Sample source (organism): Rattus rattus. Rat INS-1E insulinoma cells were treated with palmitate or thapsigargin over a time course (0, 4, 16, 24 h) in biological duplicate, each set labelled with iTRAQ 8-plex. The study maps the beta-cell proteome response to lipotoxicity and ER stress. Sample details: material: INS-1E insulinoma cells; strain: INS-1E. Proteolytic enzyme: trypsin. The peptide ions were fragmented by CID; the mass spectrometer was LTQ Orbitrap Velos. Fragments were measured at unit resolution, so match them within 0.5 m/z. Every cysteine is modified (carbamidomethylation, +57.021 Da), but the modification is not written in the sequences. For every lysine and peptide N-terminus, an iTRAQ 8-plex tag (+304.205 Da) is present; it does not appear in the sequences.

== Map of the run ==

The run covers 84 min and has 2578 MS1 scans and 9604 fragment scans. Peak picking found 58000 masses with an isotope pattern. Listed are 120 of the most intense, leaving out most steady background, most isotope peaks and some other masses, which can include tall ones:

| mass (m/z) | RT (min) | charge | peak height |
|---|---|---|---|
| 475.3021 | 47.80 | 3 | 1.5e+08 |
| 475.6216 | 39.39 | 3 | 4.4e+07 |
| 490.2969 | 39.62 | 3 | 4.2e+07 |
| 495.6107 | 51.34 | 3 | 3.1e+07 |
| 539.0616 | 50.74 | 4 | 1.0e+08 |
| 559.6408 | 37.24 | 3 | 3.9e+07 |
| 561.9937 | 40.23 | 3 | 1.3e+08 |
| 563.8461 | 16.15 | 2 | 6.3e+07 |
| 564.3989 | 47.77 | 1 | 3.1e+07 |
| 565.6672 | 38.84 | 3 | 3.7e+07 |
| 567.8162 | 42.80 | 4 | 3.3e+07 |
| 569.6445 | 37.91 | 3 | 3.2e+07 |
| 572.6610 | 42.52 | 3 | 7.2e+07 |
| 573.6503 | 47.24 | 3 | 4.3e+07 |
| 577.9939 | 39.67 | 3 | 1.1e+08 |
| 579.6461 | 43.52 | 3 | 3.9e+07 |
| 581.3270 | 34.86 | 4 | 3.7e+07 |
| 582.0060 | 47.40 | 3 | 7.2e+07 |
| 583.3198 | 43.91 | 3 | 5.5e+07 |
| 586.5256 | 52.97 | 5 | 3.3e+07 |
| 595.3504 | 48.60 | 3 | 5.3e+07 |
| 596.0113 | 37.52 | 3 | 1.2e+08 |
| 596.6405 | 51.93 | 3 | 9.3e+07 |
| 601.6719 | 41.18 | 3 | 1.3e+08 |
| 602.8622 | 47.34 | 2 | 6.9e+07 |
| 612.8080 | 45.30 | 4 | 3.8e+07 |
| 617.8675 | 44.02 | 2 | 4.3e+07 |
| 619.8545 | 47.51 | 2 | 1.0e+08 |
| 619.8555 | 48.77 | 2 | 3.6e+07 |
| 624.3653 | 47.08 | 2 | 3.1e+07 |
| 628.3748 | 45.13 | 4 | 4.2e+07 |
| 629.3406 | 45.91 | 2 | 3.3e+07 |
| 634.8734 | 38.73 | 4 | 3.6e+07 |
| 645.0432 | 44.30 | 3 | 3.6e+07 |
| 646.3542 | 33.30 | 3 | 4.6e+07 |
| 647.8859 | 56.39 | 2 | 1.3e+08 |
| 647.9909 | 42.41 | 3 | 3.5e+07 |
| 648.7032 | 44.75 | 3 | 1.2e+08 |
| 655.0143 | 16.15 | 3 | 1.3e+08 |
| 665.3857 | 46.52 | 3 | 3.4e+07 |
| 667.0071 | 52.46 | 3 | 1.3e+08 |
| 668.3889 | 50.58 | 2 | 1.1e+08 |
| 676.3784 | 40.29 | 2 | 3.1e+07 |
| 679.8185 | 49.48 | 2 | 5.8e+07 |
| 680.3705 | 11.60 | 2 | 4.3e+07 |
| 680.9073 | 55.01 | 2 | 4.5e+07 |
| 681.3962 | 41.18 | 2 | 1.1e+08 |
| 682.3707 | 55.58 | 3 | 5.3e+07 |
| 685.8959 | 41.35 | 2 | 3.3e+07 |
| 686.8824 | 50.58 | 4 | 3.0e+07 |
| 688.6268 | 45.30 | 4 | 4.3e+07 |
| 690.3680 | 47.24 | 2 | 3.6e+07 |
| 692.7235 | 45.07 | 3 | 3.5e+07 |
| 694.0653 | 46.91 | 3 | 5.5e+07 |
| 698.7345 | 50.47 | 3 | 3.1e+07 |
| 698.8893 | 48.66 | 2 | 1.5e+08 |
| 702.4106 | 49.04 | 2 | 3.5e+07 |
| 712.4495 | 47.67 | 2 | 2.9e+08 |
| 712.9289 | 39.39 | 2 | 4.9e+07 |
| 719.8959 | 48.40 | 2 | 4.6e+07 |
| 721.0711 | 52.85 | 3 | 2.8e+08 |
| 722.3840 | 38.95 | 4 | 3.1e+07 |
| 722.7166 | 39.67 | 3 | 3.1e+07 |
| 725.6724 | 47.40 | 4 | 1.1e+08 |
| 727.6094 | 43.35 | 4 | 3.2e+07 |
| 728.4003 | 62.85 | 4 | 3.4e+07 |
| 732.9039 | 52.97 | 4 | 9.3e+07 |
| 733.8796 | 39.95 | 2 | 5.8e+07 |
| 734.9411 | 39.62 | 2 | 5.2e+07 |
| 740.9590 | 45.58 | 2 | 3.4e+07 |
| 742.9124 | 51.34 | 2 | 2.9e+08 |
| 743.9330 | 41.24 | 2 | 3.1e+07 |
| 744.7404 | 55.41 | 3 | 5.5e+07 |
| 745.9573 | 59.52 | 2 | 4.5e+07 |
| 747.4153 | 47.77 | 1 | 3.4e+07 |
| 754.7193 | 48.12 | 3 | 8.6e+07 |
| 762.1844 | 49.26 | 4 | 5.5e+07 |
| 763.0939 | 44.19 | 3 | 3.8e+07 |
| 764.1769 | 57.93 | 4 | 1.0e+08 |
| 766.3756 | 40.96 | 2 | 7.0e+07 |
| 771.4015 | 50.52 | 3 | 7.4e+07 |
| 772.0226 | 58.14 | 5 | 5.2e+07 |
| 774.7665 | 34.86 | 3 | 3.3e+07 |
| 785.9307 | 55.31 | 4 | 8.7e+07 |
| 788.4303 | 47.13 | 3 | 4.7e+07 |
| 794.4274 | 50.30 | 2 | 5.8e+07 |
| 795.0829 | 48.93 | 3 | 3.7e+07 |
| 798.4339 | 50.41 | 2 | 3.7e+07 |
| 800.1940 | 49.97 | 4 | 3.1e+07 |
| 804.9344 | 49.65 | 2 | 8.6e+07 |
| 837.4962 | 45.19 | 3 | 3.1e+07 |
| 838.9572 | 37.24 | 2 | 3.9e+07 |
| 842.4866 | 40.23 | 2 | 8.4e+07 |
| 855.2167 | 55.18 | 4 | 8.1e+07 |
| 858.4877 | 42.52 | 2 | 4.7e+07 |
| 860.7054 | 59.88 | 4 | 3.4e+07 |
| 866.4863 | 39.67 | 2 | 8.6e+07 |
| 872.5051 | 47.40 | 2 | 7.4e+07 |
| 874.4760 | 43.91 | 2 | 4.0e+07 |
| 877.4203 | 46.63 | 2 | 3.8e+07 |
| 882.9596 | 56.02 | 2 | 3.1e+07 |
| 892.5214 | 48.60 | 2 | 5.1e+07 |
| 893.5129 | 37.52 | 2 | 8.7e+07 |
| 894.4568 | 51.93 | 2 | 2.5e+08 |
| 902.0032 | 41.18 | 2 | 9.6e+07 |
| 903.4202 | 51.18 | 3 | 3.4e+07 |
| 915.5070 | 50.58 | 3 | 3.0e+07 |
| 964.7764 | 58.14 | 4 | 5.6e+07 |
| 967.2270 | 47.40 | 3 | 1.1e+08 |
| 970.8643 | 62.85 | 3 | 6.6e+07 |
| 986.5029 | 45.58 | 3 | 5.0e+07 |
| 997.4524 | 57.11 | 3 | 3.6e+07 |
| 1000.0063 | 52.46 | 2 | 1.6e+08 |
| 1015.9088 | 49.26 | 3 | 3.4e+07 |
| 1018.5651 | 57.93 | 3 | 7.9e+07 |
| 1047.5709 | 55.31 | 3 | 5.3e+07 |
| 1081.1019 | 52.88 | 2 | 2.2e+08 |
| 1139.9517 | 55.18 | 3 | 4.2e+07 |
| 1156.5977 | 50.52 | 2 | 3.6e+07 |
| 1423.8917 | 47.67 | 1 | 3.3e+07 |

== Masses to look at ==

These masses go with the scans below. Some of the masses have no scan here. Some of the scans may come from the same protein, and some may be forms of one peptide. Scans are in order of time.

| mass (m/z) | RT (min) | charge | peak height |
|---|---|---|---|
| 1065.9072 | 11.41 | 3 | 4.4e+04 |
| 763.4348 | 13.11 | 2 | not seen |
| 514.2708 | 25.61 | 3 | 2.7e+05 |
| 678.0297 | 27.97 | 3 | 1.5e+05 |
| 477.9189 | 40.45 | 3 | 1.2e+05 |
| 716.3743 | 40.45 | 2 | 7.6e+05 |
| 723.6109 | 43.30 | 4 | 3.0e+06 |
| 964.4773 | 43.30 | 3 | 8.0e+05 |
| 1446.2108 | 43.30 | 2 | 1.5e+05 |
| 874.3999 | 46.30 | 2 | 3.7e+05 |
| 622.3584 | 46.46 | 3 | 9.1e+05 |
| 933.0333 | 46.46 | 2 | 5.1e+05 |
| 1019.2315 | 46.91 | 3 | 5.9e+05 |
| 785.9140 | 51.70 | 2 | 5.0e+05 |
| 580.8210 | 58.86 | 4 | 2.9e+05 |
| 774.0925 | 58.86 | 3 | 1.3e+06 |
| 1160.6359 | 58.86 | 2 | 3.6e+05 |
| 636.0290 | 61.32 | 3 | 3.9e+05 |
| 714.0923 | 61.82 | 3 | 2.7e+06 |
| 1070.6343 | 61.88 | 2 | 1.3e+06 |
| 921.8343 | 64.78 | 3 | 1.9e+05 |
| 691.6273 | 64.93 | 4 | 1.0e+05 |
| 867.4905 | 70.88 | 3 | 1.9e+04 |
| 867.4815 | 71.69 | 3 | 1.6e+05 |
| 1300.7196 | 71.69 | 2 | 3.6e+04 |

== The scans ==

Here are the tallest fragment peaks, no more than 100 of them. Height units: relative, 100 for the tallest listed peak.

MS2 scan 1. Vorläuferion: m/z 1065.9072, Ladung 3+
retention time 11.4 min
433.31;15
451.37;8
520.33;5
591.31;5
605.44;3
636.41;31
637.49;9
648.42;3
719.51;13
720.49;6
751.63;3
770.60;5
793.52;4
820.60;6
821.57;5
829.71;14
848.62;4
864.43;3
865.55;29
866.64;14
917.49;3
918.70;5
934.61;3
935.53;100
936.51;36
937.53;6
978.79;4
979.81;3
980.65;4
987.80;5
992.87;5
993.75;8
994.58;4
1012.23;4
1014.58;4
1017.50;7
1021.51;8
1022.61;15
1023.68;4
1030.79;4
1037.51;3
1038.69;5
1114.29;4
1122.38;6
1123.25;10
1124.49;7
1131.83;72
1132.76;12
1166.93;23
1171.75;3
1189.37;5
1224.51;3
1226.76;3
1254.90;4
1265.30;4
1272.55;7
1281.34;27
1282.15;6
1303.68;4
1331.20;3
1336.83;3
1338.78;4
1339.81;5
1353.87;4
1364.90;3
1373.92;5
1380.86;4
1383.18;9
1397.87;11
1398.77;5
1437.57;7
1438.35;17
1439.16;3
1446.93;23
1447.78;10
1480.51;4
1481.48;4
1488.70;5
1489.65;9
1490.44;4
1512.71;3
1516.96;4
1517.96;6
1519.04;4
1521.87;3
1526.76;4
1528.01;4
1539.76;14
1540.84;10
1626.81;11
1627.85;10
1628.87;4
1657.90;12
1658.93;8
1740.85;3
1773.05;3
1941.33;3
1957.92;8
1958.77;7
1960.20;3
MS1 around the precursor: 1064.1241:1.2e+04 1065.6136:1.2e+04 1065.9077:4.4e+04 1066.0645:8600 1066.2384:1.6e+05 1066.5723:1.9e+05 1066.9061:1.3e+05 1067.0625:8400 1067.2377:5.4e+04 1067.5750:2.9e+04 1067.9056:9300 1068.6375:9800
Interpreted peaks: {"1131.83": "y13++", "636.41": "y3+", "865.55": "y5+", "866.64": "y5+ isotope", "829.71": "y10++", "719.51": "b5+", "1657.90": "y10+", "637.49": "y3+ isotope", "451.37": "y1+", "1658.93": "y10+ isotope", "720.49": "b5+ isotope", "591.31": "b3+", "520.33": "b2+", "980.65": "y6+", "1338.78": "y18++", "934.61": "b7+", "1037.51": "y7+", "917.49": "b7-NH3+", "648.42": "b4+", "1521.87": "b10-NH3+", "1773.05": "y11+"}
Call: QSAGATNGKDKTSGDNDGQK, 99%
Protein: Calmodulin regulator protein PCP4 (Pcp4, P63055, Rattus norvegicus)

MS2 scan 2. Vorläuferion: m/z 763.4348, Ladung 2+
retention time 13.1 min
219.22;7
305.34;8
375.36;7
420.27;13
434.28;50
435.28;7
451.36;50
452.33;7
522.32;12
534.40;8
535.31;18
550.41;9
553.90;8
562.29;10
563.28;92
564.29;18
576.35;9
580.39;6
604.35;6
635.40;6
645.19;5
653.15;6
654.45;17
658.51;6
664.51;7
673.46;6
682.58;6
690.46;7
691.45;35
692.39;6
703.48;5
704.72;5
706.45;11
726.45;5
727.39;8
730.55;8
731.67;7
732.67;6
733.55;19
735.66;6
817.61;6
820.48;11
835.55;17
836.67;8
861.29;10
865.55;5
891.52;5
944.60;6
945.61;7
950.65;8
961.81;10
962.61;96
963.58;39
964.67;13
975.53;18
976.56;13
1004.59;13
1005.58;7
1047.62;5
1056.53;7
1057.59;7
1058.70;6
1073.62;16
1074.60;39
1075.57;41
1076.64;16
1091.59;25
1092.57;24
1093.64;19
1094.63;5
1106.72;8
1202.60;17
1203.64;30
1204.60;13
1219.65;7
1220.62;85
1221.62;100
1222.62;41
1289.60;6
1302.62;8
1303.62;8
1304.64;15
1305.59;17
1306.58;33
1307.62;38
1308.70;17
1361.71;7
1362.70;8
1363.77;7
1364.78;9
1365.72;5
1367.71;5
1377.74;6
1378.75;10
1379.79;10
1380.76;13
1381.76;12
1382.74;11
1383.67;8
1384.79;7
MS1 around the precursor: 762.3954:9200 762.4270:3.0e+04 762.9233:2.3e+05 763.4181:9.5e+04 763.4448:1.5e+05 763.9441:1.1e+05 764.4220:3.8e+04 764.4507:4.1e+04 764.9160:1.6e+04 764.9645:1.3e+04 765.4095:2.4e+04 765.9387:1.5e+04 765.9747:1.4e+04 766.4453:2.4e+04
Interpreted peaks: {"434.28": "y1-NH3+", "451.36": "y1+", "1075.57": "b7+", "691.45": "b3+", "835.55": "y5+", "1076.64": "b7+ isotope", "1004.59": "b6+", "420.27": "b1+", "522.32": "y2+", "820.48": "b4+", "706.45": "y4+", "576.35": "b2+", "553.90": "y7++", "950.65": "y6+", "1106.72": "y7+", "836.67": "y5+ isotope", "452.33": "y1+ isotope", "435.28": "y1-NH3+ isotope", "1005.58": "b6+ isotope", "673.46": "b3-H2O+", "635.40": "y3+", "692.39": "b3+ isotope", "817.61": "y5-H2O+", "891.52": "b5+", "1047.62": "a7+"}
Call: DRDEAIAK, 90%
Protein: BICD family like cargo adaptor 1 (Bicdl1, A0ABK0M3T2, Rattus norvegicus)

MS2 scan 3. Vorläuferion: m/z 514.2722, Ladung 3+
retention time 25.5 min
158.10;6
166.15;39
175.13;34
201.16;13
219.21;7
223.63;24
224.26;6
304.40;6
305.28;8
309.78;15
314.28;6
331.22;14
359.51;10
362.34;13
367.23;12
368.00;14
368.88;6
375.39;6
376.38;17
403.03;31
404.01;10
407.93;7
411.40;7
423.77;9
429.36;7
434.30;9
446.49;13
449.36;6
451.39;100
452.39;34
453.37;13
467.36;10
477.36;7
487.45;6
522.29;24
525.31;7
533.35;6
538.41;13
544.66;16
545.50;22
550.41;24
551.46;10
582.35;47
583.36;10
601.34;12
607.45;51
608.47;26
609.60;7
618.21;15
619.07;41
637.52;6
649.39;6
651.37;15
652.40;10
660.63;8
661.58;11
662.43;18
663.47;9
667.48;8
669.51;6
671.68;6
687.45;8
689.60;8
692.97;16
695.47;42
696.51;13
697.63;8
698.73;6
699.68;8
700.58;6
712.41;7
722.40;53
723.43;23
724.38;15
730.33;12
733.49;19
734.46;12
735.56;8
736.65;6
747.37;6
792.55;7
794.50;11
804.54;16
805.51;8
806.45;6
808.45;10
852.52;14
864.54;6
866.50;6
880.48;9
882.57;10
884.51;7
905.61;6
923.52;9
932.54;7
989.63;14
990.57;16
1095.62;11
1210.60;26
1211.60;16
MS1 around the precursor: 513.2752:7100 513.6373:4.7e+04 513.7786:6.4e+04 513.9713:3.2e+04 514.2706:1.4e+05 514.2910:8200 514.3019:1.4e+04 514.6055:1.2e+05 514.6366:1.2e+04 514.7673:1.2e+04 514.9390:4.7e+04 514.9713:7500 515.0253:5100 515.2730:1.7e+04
Interpreted peaks: {"582.35": "b3+", "695.47": "b4+", "166.15": "y2++", "175.13": "y1+", "1210.60": "b9+", "223.63": "y3++", "1211.60": "b9+ isotope", "618.21": "y5+", "309.78": "y5++", "331.22": "y2+", "696.51": "b4+ isotope", "362.34": "b1+", "794.50": "b5+", "1095.62": "b8+", "583.36": "b3+ isotope", "423.77": "y7++", "923.52": "b6+", "525.31": "b2+", "158.10": "y1-NH3+", "314.28": "y2-NH3+", "905.61": "b6-H2O+", "747.37": "y6+"}
Call: GYGLVEGDDRR, 99%
Protein: Supervillin (Svil, A0A8I6GFU3, Rattus norvegicus)

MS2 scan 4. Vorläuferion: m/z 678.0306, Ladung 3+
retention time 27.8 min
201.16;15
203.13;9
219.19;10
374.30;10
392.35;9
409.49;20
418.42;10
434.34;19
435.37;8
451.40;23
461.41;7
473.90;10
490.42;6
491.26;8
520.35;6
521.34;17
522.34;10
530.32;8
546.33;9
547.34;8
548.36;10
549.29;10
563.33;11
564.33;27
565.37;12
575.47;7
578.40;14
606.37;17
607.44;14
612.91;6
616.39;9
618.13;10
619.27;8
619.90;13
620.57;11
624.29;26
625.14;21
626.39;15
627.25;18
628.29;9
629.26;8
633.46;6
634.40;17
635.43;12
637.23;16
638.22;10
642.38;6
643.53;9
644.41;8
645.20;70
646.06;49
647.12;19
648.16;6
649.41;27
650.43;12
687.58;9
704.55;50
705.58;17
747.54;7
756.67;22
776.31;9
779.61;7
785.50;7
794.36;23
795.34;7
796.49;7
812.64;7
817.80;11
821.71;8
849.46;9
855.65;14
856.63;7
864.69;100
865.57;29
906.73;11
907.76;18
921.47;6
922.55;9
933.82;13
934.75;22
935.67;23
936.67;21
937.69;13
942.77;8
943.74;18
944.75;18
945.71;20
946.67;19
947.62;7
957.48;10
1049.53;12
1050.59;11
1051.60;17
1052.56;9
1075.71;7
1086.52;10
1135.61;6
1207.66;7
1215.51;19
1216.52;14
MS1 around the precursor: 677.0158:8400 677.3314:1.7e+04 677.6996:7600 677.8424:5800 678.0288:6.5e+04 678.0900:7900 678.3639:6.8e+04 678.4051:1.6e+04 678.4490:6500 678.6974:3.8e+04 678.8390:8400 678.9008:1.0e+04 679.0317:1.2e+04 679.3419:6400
Interpreted peaks: {"704.55": "y3+", "794.36": "b5+", "756.67": "y10++", "409.49": "y4++", "1215.51": "b8+", "521.34": "b2+", "705.58": "y3+ isotope", "578.40": "b3+", "1216.52": "b8+ isotope", "619.90": "y7++", "1086.52": "b7+", "957.48": "b6+", "776.31": "b5-H2O+", "392.35": "b1+", "795.34": "b5+ isotope", "747.54": "y10-H2O++", "1075.71": "y6+"}
Call: SEGSEYEEIPKR, 65% / SEGSEYEELPKR, 30%
I/L variants: identical fragment masses.
Protein: Protein PRRC2A (Prrc2a, Q6MG48, Rattus norvegicus)

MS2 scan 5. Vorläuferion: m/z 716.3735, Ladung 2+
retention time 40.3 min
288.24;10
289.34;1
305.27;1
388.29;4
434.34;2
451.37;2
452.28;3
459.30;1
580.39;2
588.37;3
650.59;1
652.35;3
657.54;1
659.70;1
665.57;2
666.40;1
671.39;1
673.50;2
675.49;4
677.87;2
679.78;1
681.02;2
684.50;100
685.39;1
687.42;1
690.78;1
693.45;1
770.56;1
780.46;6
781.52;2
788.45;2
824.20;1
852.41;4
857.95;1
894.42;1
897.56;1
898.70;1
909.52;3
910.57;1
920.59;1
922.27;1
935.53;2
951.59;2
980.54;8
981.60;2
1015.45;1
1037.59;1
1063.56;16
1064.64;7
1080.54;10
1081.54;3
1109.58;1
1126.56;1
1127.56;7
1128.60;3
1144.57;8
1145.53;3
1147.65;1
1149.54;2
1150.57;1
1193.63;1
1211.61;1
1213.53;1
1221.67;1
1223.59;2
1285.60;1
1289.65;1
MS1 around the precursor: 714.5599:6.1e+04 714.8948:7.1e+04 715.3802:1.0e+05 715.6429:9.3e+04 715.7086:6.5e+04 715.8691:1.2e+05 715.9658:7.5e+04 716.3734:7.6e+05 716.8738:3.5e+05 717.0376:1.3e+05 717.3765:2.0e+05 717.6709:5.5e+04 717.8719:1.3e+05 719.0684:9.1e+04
Interpreted peaks: {"288.24": "y2+", "980.54": "y8+", "1144.57": "b7+", "1127.56": "b7-NH3+", "780.46": "y6+", "852.41": "b5+", "675.49": "y5-H2O+", "452.28": "b1+", "1128.60": "b7-NH3+ isotope", "909.52": "y7+", "652.35": "b3+", "1145.53": "b7+ isotope", "981.60": "y8+ isotope", "580.39": "y4+", "781.52": "y6+ isotope", "910.57": "y7+ isotope"}
Call: M[Oxidation]AESLYEIR, 99%
Protein: Transmembrane 9 superfamily member 1 (Tm9sf1, Q66HF2, Rattus norvegicus)

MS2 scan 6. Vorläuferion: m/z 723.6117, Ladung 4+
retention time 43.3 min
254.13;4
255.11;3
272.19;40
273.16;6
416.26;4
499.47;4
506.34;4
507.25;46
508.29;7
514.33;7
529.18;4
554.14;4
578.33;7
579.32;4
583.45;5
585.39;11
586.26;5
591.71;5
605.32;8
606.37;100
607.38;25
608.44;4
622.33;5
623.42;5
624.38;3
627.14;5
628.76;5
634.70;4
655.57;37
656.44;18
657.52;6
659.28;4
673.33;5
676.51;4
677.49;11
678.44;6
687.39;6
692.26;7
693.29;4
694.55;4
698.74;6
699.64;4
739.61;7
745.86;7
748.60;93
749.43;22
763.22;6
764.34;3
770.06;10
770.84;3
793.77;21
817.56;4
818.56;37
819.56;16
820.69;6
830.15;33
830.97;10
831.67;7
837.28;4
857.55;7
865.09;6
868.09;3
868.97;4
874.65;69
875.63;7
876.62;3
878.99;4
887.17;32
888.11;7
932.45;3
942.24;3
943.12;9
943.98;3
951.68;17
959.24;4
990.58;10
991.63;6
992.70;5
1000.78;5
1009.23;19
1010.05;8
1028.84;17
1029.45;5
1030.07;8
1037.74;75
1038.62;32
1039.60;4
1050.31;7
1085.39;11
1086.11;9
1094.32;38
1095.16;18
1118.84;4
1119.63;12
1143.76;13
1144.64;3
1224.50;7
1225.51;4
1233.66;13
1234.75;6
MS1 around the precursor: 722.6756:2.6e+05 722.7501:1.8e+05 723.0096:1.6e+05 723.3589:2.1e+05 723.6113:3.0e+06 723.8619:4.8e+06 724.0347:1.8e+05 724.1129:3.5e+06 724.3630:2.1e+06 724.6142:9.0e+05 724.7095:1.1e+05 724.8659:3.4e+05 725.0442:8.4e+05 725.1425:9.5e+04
Interpreted peaks: {"606.37": "b2+", "748.60": "y14++", "1037.74": "y19++", "507.25": "b1+", "272.19": "y2+", "1094.32": "y20++", "655.57": "y12++", "818.56": "b4+", "830.15": "y15++", "887.17": "y16++", "607.38": "b2+ isotope", "793.77": "b19+++", "1009.23": "y18++", "656.44": "y6+", "951.68": "y17++", "819.56": "b4+ isotope", "1233.66": "b8+", "1143.76": "y21++", "1119.63": "b7+", "677.49": "a3+", "585.39": "y5+", "770.06": "b18+++", "990.58": "b6+", "857.55": "b5-H2O+", "508.29": "b1+ isotope", "514.33": "y4+", "687.39": "b3-H2O+", "991.63": "b6+ isotope", "1234.75": "b8+ isotope", "657.52": "y6+ isotope", "586.26": "y5+ isotope"}
Call: W[Oxidation]VVIGDENYGEGSSREHAALEPR, 90%
Protein: Aconitate hydratase, mitochondrial (Aco2, Q9ER34, Rattus norvegicus)

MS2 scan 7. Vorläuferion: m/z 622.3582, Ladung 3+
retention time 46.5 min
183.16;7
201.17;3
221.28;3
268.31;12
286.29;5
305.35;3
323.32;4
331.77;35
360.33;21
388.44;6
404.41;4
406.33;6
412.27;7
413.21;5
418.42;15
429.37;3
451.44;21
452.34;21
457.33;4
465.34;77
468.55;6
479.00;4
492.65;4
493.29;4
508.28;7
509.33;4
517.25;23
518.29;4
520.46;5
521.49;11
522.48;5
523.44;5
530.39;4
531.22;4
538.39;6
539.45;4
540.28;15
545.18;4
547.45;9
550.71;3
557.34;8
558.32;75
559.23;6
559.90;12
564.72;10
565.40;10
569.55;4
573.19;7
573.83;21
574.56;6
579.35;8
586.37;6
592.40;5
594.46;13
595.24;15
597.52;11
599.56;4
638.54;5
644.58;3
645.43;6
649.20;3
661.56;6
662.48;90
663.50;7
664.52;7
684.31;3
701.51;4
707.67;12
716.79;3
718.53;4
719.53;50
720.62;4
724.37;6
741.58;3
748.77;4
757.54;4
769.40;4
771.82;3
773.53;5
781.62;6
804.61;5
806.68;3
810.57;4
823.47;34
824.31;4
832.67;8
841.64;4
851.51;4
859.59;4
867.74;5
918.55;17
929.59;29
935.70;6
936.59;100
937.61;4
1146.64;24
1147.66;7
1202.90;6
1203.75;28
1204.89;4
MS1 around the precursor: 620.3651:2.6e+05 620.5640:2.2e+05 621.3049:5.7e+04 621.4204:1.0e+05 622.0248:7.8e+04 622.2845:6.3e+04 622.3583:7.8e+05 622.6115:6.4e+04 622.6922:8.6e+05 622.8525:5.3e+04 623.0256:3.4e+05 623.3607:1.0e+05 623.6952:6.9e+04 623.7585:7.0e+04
Interpreted peaks: {"936.59": "b5+", "662.48": "y3+", "465.34": "y6++", "719.53": "y4+", "331.77": "y3++", "823.47": "b4+", "929.59": "y6+", "1203.75": "b8+", "1146.64": "b7+", "517.25": "b6++", "451.44": "y1+", "360.33": "y4++", "573.83": "b7++", "918.55": "b5-H2O+", "595.24": "y8++", "418.42": "b1+", "565.40": "y2+", "547.45": "b2+", "832.67": "y5+", "663.50": "y3+ isotope", "1147.66": "b7+ isotope", "645.43": "y3-NH3+", "937.61": "b5+ isotope", "720.62": "y4+ isotope", "824.31": "b4+ isotope", "1204.89": "b8+ isotope", "701.51": "y4-H2O+"}
Call: IEEM[Oxidation]LPLGPNK, 99%
Protein: Constitutive coactivator of peroxisome proliferator-activated receptor gamma (Fam120b, A0A0G2K8J8, Rattus norvegicus)

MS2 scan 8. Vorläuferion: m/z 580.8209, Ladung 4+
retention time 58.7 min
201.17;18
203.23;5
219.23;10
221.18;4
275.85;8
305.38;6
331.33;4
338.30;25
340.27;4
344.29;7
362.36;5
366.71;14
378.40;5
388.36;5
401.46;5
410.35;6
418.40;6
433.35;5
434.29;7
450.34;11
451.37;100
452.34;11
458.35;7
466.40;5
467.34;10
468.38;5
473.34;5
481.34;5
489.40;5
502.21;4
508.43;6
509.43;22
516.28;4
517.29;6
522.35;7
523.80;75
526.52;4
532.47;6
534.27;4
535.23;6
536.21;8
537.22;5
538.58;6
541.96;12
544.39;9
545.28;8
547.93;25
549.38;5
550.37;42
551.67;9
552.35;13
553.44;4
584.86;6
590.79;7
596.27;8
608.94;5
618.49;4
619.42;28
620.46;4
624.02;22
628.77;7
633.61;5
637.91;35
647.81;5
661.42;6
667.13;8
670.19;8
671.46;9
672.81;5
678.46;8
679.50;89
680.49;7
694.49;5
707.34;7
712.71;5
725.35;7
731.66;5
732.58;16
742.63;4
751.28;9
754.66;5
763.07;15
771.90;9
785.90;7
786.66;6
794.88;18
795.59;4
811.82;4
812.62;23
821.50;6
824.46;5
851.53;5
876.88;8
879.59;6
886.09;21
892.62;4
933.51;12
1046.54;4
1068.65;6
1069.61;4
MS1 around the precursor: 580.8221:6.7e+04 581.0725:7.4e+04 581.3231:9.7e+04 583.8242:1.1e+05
Interpreted peaks: {"451.37": "y1+", "679.50": "y3+", "523.80": "b7++", "550.37": "y2+", "637.91": "y8++", "619.42": "b3+", "812.62": "b12-H2O++", "886.09": "b13++", "794.88": "y11++", "732.58": "b4+", "763.07": "b11-H2O++", "366.71": "b4++", "933.51": "b6+", "452.34": "y1+ isotope", "467.34": "b6++", "751.28": "y10++", "771.90": "b11++", "680.49": "y3+ isotope", "661.42": "y3-H2O+", "879.59": "y5+", "433.35": "y1-H2O+", "694.49": "y9++", "851.53": "y12++", "1046.54": "b7+", "620.46": "b3+ isotope"}
Call: ENALSNLFTM[Oxidation]TVEVK, 99%
Protein: Transmembrane protein 87A (Predicted) (Tmem87a, A6HPI7, Rattus norvegicus)

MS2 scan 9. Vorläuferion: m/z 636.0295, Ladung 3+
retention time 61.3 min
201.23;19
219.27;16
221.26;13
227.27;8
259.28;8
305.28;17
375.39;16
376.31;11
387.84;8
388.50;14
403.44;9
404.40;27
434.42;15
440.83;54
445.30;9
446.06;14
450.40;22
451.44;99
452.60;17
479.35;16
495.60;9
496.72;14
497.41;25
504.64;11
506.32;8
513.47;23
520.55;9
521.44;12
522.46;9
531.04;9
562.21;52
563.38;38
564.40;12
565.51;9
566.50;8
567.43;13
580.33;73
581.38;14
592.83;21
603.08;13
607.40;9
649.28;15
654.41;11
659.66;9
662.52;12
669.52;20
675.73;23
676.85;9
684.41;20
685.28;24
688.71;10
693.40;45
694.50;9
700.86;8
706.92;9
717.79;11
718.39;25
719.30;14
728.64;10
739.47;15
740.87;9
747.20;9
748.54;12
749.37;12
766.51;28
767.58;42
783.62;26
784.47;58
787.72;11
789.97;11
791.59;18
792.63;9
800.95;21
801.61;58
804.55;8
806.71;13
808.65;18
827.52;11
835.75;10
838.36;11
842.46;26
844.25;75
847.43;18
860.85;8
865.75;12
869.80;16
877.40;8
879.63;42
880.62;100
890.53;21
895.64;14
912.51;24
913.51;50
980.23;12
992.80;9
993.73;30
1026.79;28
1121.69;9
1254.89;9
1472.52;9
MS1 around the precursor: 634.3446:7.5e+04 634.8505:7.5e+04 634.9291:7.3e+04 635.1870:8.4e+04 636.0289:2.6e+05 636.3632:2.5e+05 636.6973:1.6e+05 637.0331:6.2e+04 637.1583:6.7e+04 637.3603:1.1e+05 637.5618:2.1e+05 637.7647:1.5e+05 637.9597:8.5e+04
Interpreted peaks: {"880.62": "b5+", "451.44": "y1+", "784.47": "y3+", "440.83": "b5++", "562.21": "b7++", "913.51": "y4+", "767.58": "b4+", "993.73": "b6+", "766.51": "y3-H2O+", "404.40": "b1+", "497.41": "b6++", "669.52": "y2+", "452.60": "y1+ isotope", "434.42": "y1-NH3+", "567.43": "b2+", "654.41": "b3+", "728.64": "b9++"}
Call: VYSLLLEDW[Dioxidation]K, 90%
Protein: Constitutive coactivator of peroxisome proliferator-activated receptor gamma (Fam120b, A0A0G2K8J8, Rattus norvegicus)

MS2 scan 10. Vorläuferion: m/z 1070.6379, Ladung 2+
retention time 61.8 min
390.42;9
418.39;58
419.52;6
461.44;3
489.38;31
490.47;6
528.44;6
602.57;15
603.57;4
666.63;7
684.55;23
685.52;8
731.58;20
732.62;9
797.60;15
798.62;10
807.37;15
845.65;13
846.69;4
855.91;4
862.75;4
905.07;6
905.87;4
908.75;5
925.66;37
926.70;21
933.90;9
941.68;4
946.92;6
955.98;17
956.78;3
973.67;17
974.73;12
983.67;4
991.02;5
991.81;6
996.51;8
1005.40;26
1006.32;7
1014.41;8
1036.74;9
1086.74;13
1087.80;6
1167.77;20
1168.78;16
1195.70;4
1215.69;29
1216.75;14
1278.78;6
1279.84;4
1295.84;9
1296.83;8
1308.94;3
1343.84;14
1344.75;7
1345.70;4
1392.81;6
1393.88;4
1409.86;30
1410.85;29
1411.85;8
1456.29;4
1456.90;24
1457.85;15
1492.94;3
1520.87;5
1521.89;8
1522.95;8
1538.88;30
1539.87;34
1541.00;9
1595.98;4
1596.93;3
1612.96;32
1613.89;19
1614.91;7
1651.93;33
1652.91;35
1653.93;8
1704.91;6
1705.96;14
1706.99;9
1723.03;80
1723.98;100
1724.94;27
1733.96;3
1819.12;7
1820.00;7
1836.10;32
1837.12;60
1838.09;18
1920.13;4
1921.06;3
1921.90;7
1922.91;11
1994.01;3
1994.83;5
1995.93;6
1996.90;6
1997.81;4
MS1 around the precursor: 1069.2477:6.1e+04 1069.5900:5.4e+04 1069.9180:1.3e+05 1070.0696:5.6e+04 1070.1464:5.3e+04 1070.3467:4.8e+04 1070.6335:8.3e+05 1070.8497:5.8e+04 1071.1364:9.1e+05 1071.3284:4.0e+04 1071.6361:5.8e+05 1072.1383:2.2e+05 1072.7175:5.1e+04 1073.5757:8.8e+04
Interpreted peaks: {"1723.98": "y15+ isotope", "1723.03": "y15+", "418.39": "b1+", "925.66": "y8+", "1652.91": "y14+ isotope", "1539.87": "y13+ isotope", "1651.93": "y14+", "1612.96": "b11+", "489.38": "b2+", "1538.88": "y13+", "1409.86": "y12+", "1410.85": "y12+ isotope", "1215.69": "b8+", "1005.40": "b15++", "1456.90": "b10+", "684.55": "y6+", "926.70": "y8+ isotope", "1167.77": "y10+", "731.58": "b4+", "1613.89": "b11+ isotope", "973.67": "b6+", "1168.78": "y10+ isotope", "602.57": "b3+", "797.60": "y7+", "1457.85": "b10+ isotope", "1216.75": "b8+ isotope", "1343.84": "b9+", "1705.96": "y15-NH3+", "1086.74": "b7+", "845.65": "b5+", "974.73": "b6+ isotope", "798.62": "y7+ isotope", "732.62": "b4+ isotope", "1036.74": "y9-H2O+", "390.42": "a1+", "1295.84": "y11+", "1706.99": "y15-NH3+ isotope", "685.52": "y6+ isotope", "1521.89": "y13-NH3+", "1296.83": "y11+ isotope", "1522.95": "y13-NH3+ isotope", "1344.75": "b9+ isotope", "1392.81": "y12-NH3+", "1278.78": "y11-NH3+", "1087.80": "b7+ isotope", "419.52": "b1+ isotope", "490.47": "b2+ isotope", "528.44": "y5+", "1520.87": "y13-H2O+", "603.57": "b3+ isotope", "1595.98": "b11-NH3+", "846.69": "b5+ isotope", "1279.84": "y11-NH3+ isotope", "1393.88": "y12-NH3+ isotope", "461.44": "a2+", "1596.93": "b11-NH3+ isotope"}
Call: IALENQLEQLRPVTVL, 99%
Protein: Similar to RalBP1 associated Eps domain containing protein 2 (RalBP1-interacting protein 2) (Predicted) (Reps2, A6K2P2, Rattus norvegicus)

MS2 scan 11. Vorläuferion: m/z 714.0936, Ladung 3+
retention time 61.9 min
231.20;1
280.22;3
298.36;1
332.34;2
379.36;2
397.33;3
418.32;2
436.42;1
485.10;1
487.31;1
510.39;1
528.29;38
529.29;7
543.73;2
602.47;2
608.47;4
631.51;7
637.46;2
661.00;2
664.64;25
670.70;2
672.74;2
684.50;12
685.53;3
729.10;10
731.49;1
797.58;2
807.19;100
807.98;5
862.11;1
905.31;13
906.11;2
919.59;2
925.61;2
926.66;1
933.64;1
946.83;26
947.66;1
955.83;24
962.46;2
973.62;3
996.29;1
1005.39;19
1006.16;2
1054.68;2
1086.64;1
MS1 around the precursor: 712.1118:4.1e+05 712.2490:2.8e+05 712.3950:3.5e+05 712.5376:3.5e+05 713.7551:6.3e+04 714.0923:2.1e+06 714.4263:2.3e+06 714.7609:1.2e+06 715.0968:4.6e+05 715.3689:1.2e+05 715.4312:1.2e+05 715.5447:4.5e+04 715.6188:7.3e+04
Same neutral mass as scan 10, in a different charge state and at about the same time. Shared peaks include that scan's b1+, b3+, b6+, b15++, y5+, y6+, y7+ and y8+.
Interpreted peaks: {"807.19": "b11++", "528.29": "y5+", "946.83": "b14-H2O++", "955.83": "b14++", "1005.39": "b15++", "905.31": "b13++", "684.50": "y6+", "729.10": "b10++", "529.29": "y5+ isotope", "608.47": "b8++", "685.53": "y6+ isotope", "973.62": "b6+", "797.58": "y7+", "418.32": "b1+", "602.47": "b3+", "925.61": "y8+", "1054.68": "y9+", "926.66": "y8+ isotope"}
Call: IALENQLEQLRPVTVL, 99%
Protein: Similar to RalBP1 associated Eps domain containing protein 2 (RalBP1-interacting protein 2) (Predicted) (Reps2, A6K2P2, Rattus norvegicus)

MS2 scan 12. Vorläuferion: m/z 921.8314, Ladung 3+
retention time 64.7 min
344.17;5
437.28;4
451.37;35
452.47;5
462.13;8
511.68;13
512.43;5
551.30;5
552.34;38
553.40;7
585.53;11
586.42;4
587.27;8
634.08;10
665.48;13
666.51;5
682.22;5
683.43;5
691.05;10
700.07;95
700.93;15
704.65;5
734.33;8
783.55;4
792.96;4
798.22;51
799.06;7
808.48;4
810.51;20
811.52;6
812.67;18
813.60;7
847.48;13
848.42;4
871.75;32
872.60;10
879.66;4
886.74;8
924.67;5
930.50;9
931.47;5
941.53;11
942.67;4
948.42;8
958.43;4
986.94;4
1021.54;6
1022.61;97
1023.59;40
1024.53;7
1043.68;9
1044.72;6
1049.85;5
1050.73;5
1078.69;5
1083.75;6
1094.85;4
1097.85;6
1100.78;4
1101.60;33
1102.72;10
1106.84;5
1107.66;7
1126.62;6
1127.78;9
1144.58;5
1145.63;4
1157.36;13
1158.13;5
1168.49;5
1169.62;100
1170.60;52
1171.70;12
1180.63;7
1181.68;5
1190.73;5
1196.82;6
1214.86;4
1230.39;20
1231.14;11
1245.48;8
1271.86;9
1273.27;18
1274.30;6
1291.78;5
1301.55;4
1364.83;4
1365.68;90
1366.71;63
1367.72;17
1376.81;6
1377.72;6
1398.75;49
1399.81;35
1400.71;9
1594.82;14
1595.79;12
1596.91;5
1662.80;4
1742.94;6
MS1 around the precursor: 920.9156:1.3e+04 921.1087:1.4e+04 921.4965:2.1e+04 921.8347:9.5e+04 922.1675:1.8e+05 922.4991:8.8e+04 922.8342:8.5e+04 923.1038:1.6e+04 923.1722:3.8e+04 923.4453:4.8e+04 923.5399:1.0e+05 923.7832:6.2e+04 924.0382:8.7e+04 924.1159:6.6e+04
Interpreted peaks: {"1169.62": "b7+", "1022.61": "b6+", "700.07": "y9++", "1365.68": "b9+", "1366.71": "b9+ isotope", "1170.60": "b7+ isotope", "798.22": "y11++", "1398.75": "y9+", "1023.59": "b6+ isotope", "552.34": "y2+", "1399.81": "y9+ isotope", "451.37": "y1+", "1101.60": "y6+", "871.75": "y12++", "810.51": "b4+", "812.67": "y4+", "1594.82": "y11+", "665.48": "y3+", "1157.36": "b17++", "1595.79": "y11+ isotope", "941.53": "y5+", "585.53": "b7++", "1102.72": "y6+ isotope", "691.05": "y9-H2O++", "634.08": "b8++", "813.60": "y4+ isotope", "811.52": "b4+ isotope", "452.47": "y1+ isotope", "682.22": "b3+", "666.51": "y3+ isotope", "551.30": "y6++", "942.67": "y5+ isotope", "1662.80": "b12+"}
Call: TM[Oxidation]EQIVFPVPSICEFLTK, 99%
Protein: Inositol 1,4,5-trisphosphate-gated calcium channel ITPR1 (Itpr1, P29994, Rattus norvegicus)

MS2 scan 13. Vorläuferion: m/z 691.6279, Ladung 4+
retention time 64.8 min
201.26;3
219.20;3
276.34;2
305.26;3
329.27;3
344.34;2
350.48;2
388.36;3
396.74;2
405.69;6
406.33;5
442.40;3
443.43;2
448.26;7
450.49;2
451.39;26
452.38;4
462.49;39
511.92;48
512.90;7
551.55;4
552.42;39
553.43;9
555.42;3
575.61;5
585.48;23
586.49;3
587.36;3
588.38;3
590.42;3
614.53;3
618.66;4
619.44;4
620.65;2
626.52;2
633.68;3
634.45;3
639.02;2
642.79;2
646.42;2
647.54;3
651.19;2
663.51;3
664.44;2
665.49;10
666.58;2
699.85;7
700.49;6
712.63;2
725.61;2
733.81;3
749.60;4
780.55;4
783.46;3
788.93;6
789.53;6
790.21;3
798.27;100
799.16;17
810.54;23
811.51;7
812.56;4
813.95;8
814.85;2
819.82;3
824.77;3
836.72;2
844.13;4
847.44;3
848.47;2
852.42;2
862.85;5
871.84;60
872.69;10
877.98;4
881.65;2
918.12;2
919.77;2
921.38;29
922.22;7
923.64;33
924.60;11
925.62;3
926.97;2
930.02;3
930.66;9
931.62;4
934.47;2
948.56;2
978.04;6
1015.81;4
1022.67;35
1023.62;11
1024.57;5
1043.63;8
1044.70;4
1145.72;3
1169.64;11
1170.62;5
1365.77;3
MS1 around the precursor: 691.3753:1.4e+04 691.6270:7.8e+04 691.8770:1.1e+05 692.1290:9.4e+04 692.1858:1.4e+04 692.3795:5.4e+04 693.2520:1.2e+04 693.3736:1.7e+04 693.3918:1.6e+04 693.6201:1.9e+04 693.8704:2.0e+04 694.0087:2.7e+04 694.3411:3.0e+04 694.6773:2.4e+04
Same neutral mass as scan 12, in a different charge state and at about the same time. The peaks in common include scan 12's b7+, b7++, b9+, y1+, y2+, y3+, y11++ and y12++.
Interpreted peaks: {"798.27": "y11++", "871.84": "y12++", "511.92": "b6++", "462.49": "b5++", "552.42": "y2+", "1022.67": "b6+", "923.64": "b5+", "921.38": "y13++", "451.39": "y1+", "585.48": "b7++", "810.54": "b4+", "1023.62": "b6+ isotope", "1169.64": "b7+", "665.49": "y3+", "811.51": "b4+ isotope", "1170.62": "b7+ isotope", "406.33": "b1+", "749.60": "y10++", "452.38": "y1+ isotope", "1365.77": "b9+", "647.54": "y3-H2O+", "666.58": "y3+ isotope"}
Call: TM[Oxidation]EQIVFPVPSICEFLTK, 99%
Protein: Inositol 1,4,5-trisphosphate-gated calcium channel ITPR1 (Itpr1, P29994, Rattus norvegicus)

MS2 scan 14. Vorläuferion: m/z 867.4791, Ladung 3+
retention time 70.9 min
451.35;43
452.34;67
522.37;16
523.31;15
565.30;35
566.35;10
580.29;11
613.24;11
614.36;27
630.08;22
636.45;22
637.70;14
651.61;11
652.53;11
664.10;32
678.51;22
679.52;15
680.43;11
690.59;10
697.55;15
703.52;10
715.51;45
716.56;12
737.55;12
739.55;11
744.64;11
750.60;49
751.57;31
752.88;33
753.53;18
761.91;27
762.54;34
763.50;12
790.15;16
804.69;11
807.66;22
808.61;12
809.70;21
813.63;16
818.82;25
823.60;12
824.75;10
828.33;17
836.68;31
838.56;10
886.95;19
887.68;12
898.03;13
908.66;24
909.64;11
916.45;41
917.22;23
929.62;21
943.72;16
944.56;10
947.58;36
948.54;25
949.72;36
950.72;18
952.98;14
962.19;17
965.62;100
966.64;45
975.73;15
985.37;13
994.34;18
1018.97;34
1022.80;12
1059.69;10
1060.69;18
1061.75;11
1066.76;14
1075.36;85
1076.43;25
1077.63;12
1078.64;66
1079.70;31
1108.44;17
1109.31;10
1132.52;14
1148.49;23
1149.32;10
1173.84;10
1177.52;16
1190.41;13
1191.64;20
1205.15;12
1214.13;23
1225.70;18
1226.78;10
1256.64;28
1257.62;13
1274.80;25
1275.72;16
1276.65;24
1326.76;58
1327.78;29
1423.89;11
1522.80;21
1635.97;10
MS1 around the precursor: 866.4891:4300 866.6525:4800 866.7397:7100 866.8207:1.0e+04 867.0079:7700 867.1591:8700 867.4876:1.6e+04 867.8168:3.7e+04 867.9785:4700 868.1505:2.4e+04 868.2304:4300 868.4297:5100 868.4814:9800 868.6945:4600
Interpreted peaks: {"965.62": "y8+", "1075.36": "b17++", "452.34": "y3+", "1078.64": "y9+", "1326.76": "b9+", "966.64": "y8+ isotope", "947.58": "y8-H2O+", "949.72": "b6+", "565.30": "y4+", "1018.97": "b16++", "664.10": "b9++", "836.68": "b5+", "1079.70": "y9+ isotope", "1327.78": "b9+ isotope", "761.91": "y13++ or b11++", "818.82": "b12++", "1274.80": "y11+", "908.66": "y7+", "636.45": "b3+", "678.51": "y5+", "1522.80": "y13+ or b11+", "950.72": "b6+ isotope", "1225.70": "b8+", "1060.69": "b7-H2O+ or y9-H2O+", "962.19": "b15++", "1275.72": "y11+ isotope", "737.55": "b4+", "909.64": "y7+ isotope", "1423.89": "b10+", "1226.78": "b8+ isotope", "1635.97": "b12+", "566.35": "y4+ isotope"}
Call: AFITVLEM[Oxidation]TPVLGTEIINYR, 99%
Protein: Gephyrin (Gphn, Q03555, Rattus norvegicus)

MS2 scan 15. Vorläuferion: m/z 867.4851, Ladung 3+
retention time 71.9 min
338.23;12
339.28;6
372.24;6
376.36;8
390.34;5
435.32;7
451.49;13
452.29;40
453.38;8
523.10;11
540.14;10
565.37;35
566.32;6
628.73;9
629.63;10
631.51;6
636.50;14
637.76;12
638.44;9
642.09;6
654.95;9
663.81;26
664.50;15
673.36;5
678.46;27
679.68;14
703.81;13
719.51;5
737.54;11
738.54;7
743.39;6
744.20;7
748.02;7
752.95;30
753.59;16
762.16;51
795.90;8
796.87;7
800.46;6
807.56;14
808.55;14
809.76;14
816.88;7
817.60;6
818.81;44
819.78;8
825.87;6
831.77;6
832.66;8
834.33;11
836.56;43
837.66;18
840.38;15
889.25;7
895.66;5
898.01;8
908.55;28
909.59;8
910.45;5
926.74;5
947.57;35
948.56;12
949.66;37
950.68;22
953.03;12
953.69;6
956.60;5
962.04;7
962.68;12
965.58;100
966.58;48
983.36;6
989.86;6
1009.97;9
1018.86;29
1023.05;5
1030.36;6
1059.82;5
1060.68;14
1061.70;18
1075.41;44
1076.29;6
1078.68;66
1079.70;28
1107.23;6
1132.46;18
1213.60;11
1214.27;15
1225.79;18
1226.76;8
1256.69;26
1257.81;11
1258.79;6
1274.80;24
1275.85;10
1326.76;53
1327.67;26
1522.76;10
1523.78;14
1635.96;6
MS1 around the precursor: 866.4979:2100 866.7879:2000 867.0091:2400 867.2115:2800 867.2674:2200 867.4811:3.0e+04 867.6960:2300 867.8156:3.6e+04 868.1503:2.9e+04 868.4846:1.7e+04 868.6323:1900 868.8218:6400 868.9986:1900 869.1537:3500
Same precursor as scan 14. Recurring here: that scan's b16++, b17++, y3+, y4+, y5+, y7+, y8+ and y11+.
Interpreted peaks: {"965.58": "y8+", "1078.68": "y9+ or b7+", "1326.76": "b9+", "762.16": "y13++ or b11++", "966.58": "y8+ isotope", "818.81": "b12++", "1075.41": "b17++", "836.56": "b5+", "452.29": "y3+", "949.66": "b6+", "947.57": "y8-H2O+", "565.37": "y4+", "752.95": "b11-H2O++ or y13-H2O++", "1018.86": "b16++", "908.55": "y7+", "678.46": "y5+", "1327.67": "b9+ isotope", "1274.80": "y11+", "950.68": "b6+ isotope", "1061.70": "y9-NH3+ or b7-NH3+", "837.66": "b5+ isotope", "1225.79": "b8+", "1132.46": "b18++", "1060.68": "b7-H2O+ or y9-H2O+", "636.50": "b3+", "809.76": "b12-H2O++", "808.55": "a5+", "807.56": "y6+", "338.23": "y2+", "637.76": "y11++", "1213.60": "b19++", "737.54": "b4+", "540.14": "y9++ or b7++", "1522.76": "y13+ or b11+", "1275.85": "y11+ isotope", "909.59": "y7+ isotope", "453.38": "y3+ isotope", "376.36": "b1+", "1226.76": "b8+ isotope", "962.04": "b15++", "435.32": "y3-NH3+", "738.54": "b4+ isotope", "817.60": "y14-H2O++", "1635.96": "b12+", "983.36": "y17++", "566.32": "y4+ isotope", "719.51": "b4-H2O+"}
Call: AFITVLEM[Oxidation]TPVLGTEIINYR, 90%
Protein: Gephyrin (Gphn, Q03555, Rattus norvegicus)

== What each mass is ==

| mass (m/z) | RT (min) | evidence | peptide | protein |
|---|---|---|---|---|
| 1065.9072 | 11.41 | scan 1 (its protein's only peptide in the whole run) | QSAGATNGKDKTSGDNDGQK | Pcp4 (rests on one peptide) |
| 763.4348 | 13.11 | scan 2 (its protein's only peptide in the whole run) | DRDEAIAK | Bicdl1 (rests on one peptide) |
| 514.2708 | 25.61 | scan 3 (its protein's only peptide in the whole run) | GYGLVEGDDRR | Svil (rests on one peptide) |
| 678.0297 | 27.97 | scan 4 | SEGSEYEEIPKR (I or L uncertain) | Prrc2a |
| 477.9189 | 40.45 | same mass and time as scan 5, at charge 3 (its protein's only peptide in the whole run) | M[Oxidation]AESLYEIR | Tm9sf1 (rests on one peptide) |
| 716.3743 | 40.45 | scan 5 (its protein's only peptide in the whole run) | M[Oxidation]AESLYEIR | Tm9sf1 (rests on one peptide) |
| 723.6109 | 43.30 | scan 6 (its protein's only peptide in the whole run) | W[Oxidation]VVIGDENYGEGSSREHAALEPR | Aco2 (rests on one peptide) |
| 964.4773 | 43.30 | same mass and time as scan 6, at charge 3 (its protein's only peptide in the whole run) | W[Oxidation]VVIGDENYGEGSSREHAALEPR | Aco2 (rests on one peptide) |
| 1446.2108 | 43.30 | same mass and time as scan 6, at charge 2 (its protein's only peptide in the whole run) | W[Oxidation]VVIGDENYGEGSSREHAALEPR | Aco2 (rests on one peptide) |
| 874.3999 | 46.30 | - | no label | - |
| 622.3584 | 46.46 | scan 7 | IEEM[Oxidation]LPLGPNK | Fam120b |
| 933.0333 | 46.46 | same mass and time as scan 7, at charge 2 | IEEM[Oxidation]LPLGPNK | Fam120b |
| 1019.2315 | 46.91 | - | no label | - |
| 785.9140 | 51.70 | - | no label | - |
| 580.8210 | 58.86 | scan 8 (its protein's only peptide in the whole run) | ENALSNLFTM[Oxidation]TVEVK | Tmem87a (rests on one peptide) |
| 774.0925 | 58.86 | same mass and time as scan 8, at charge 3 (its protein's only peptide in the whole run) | ENALSNLFTM[Oxidation]TVEVK | Tmem87a (rests on one peptide) |
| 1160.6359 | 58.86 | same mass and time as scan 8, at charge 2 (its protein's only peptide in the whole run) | ENALSNLFTM[Oxidation]TVEVK | Tmem87a (rests on one peptide) |
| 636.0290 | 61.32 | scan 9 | VYSLLLEDW[Dioxidation]K | Fam120b |
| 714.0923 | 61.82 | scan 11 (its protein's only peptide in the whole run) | IALENQLEQLRPVTVL | Reps2 (rests on one peptide) |
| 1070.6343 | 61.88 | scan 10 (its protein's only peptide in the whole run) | IALENQLEQLRPVTVL | Reps2 (rests on one peptide) |
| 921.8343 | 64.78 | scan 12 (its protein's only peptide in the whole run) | TM[Oxidation]EQIVFPVPSICEFLTK | Itpr1 (rests on one peptide) |
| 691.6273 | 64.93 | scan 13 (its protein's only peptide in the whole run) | TM[Oxidation]EQIVFPVPSICEFLTK | Itpr1 (rests on one peptide) |
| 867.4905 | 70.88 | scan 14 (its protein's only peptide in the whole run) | AFITVLEM[Oxidation]TPVLGTEIINYR | Gphn (rests on one peptide) |
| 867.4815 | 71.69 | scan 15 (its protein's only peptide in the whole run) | AFITVLEM[Oxidation]TPVLGTEIINYR | Gphn (rests on one peptide) |
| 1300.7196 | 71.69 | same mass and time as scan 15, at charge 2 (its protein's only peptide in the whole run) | AFITVLEM[Oxidation]TPVLGTEIINYR | Gphn (rests on one peptide) |

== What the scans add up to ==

- Scans 7 and 9: 2 peptides of Constitutive coactivator of peroxisome proliferator-activated receptor gamma (Fam120b, A0A0G2K8J8, Rattus norvegicus). These scans cover residues 284-294 and 506-515 of its 789 residues.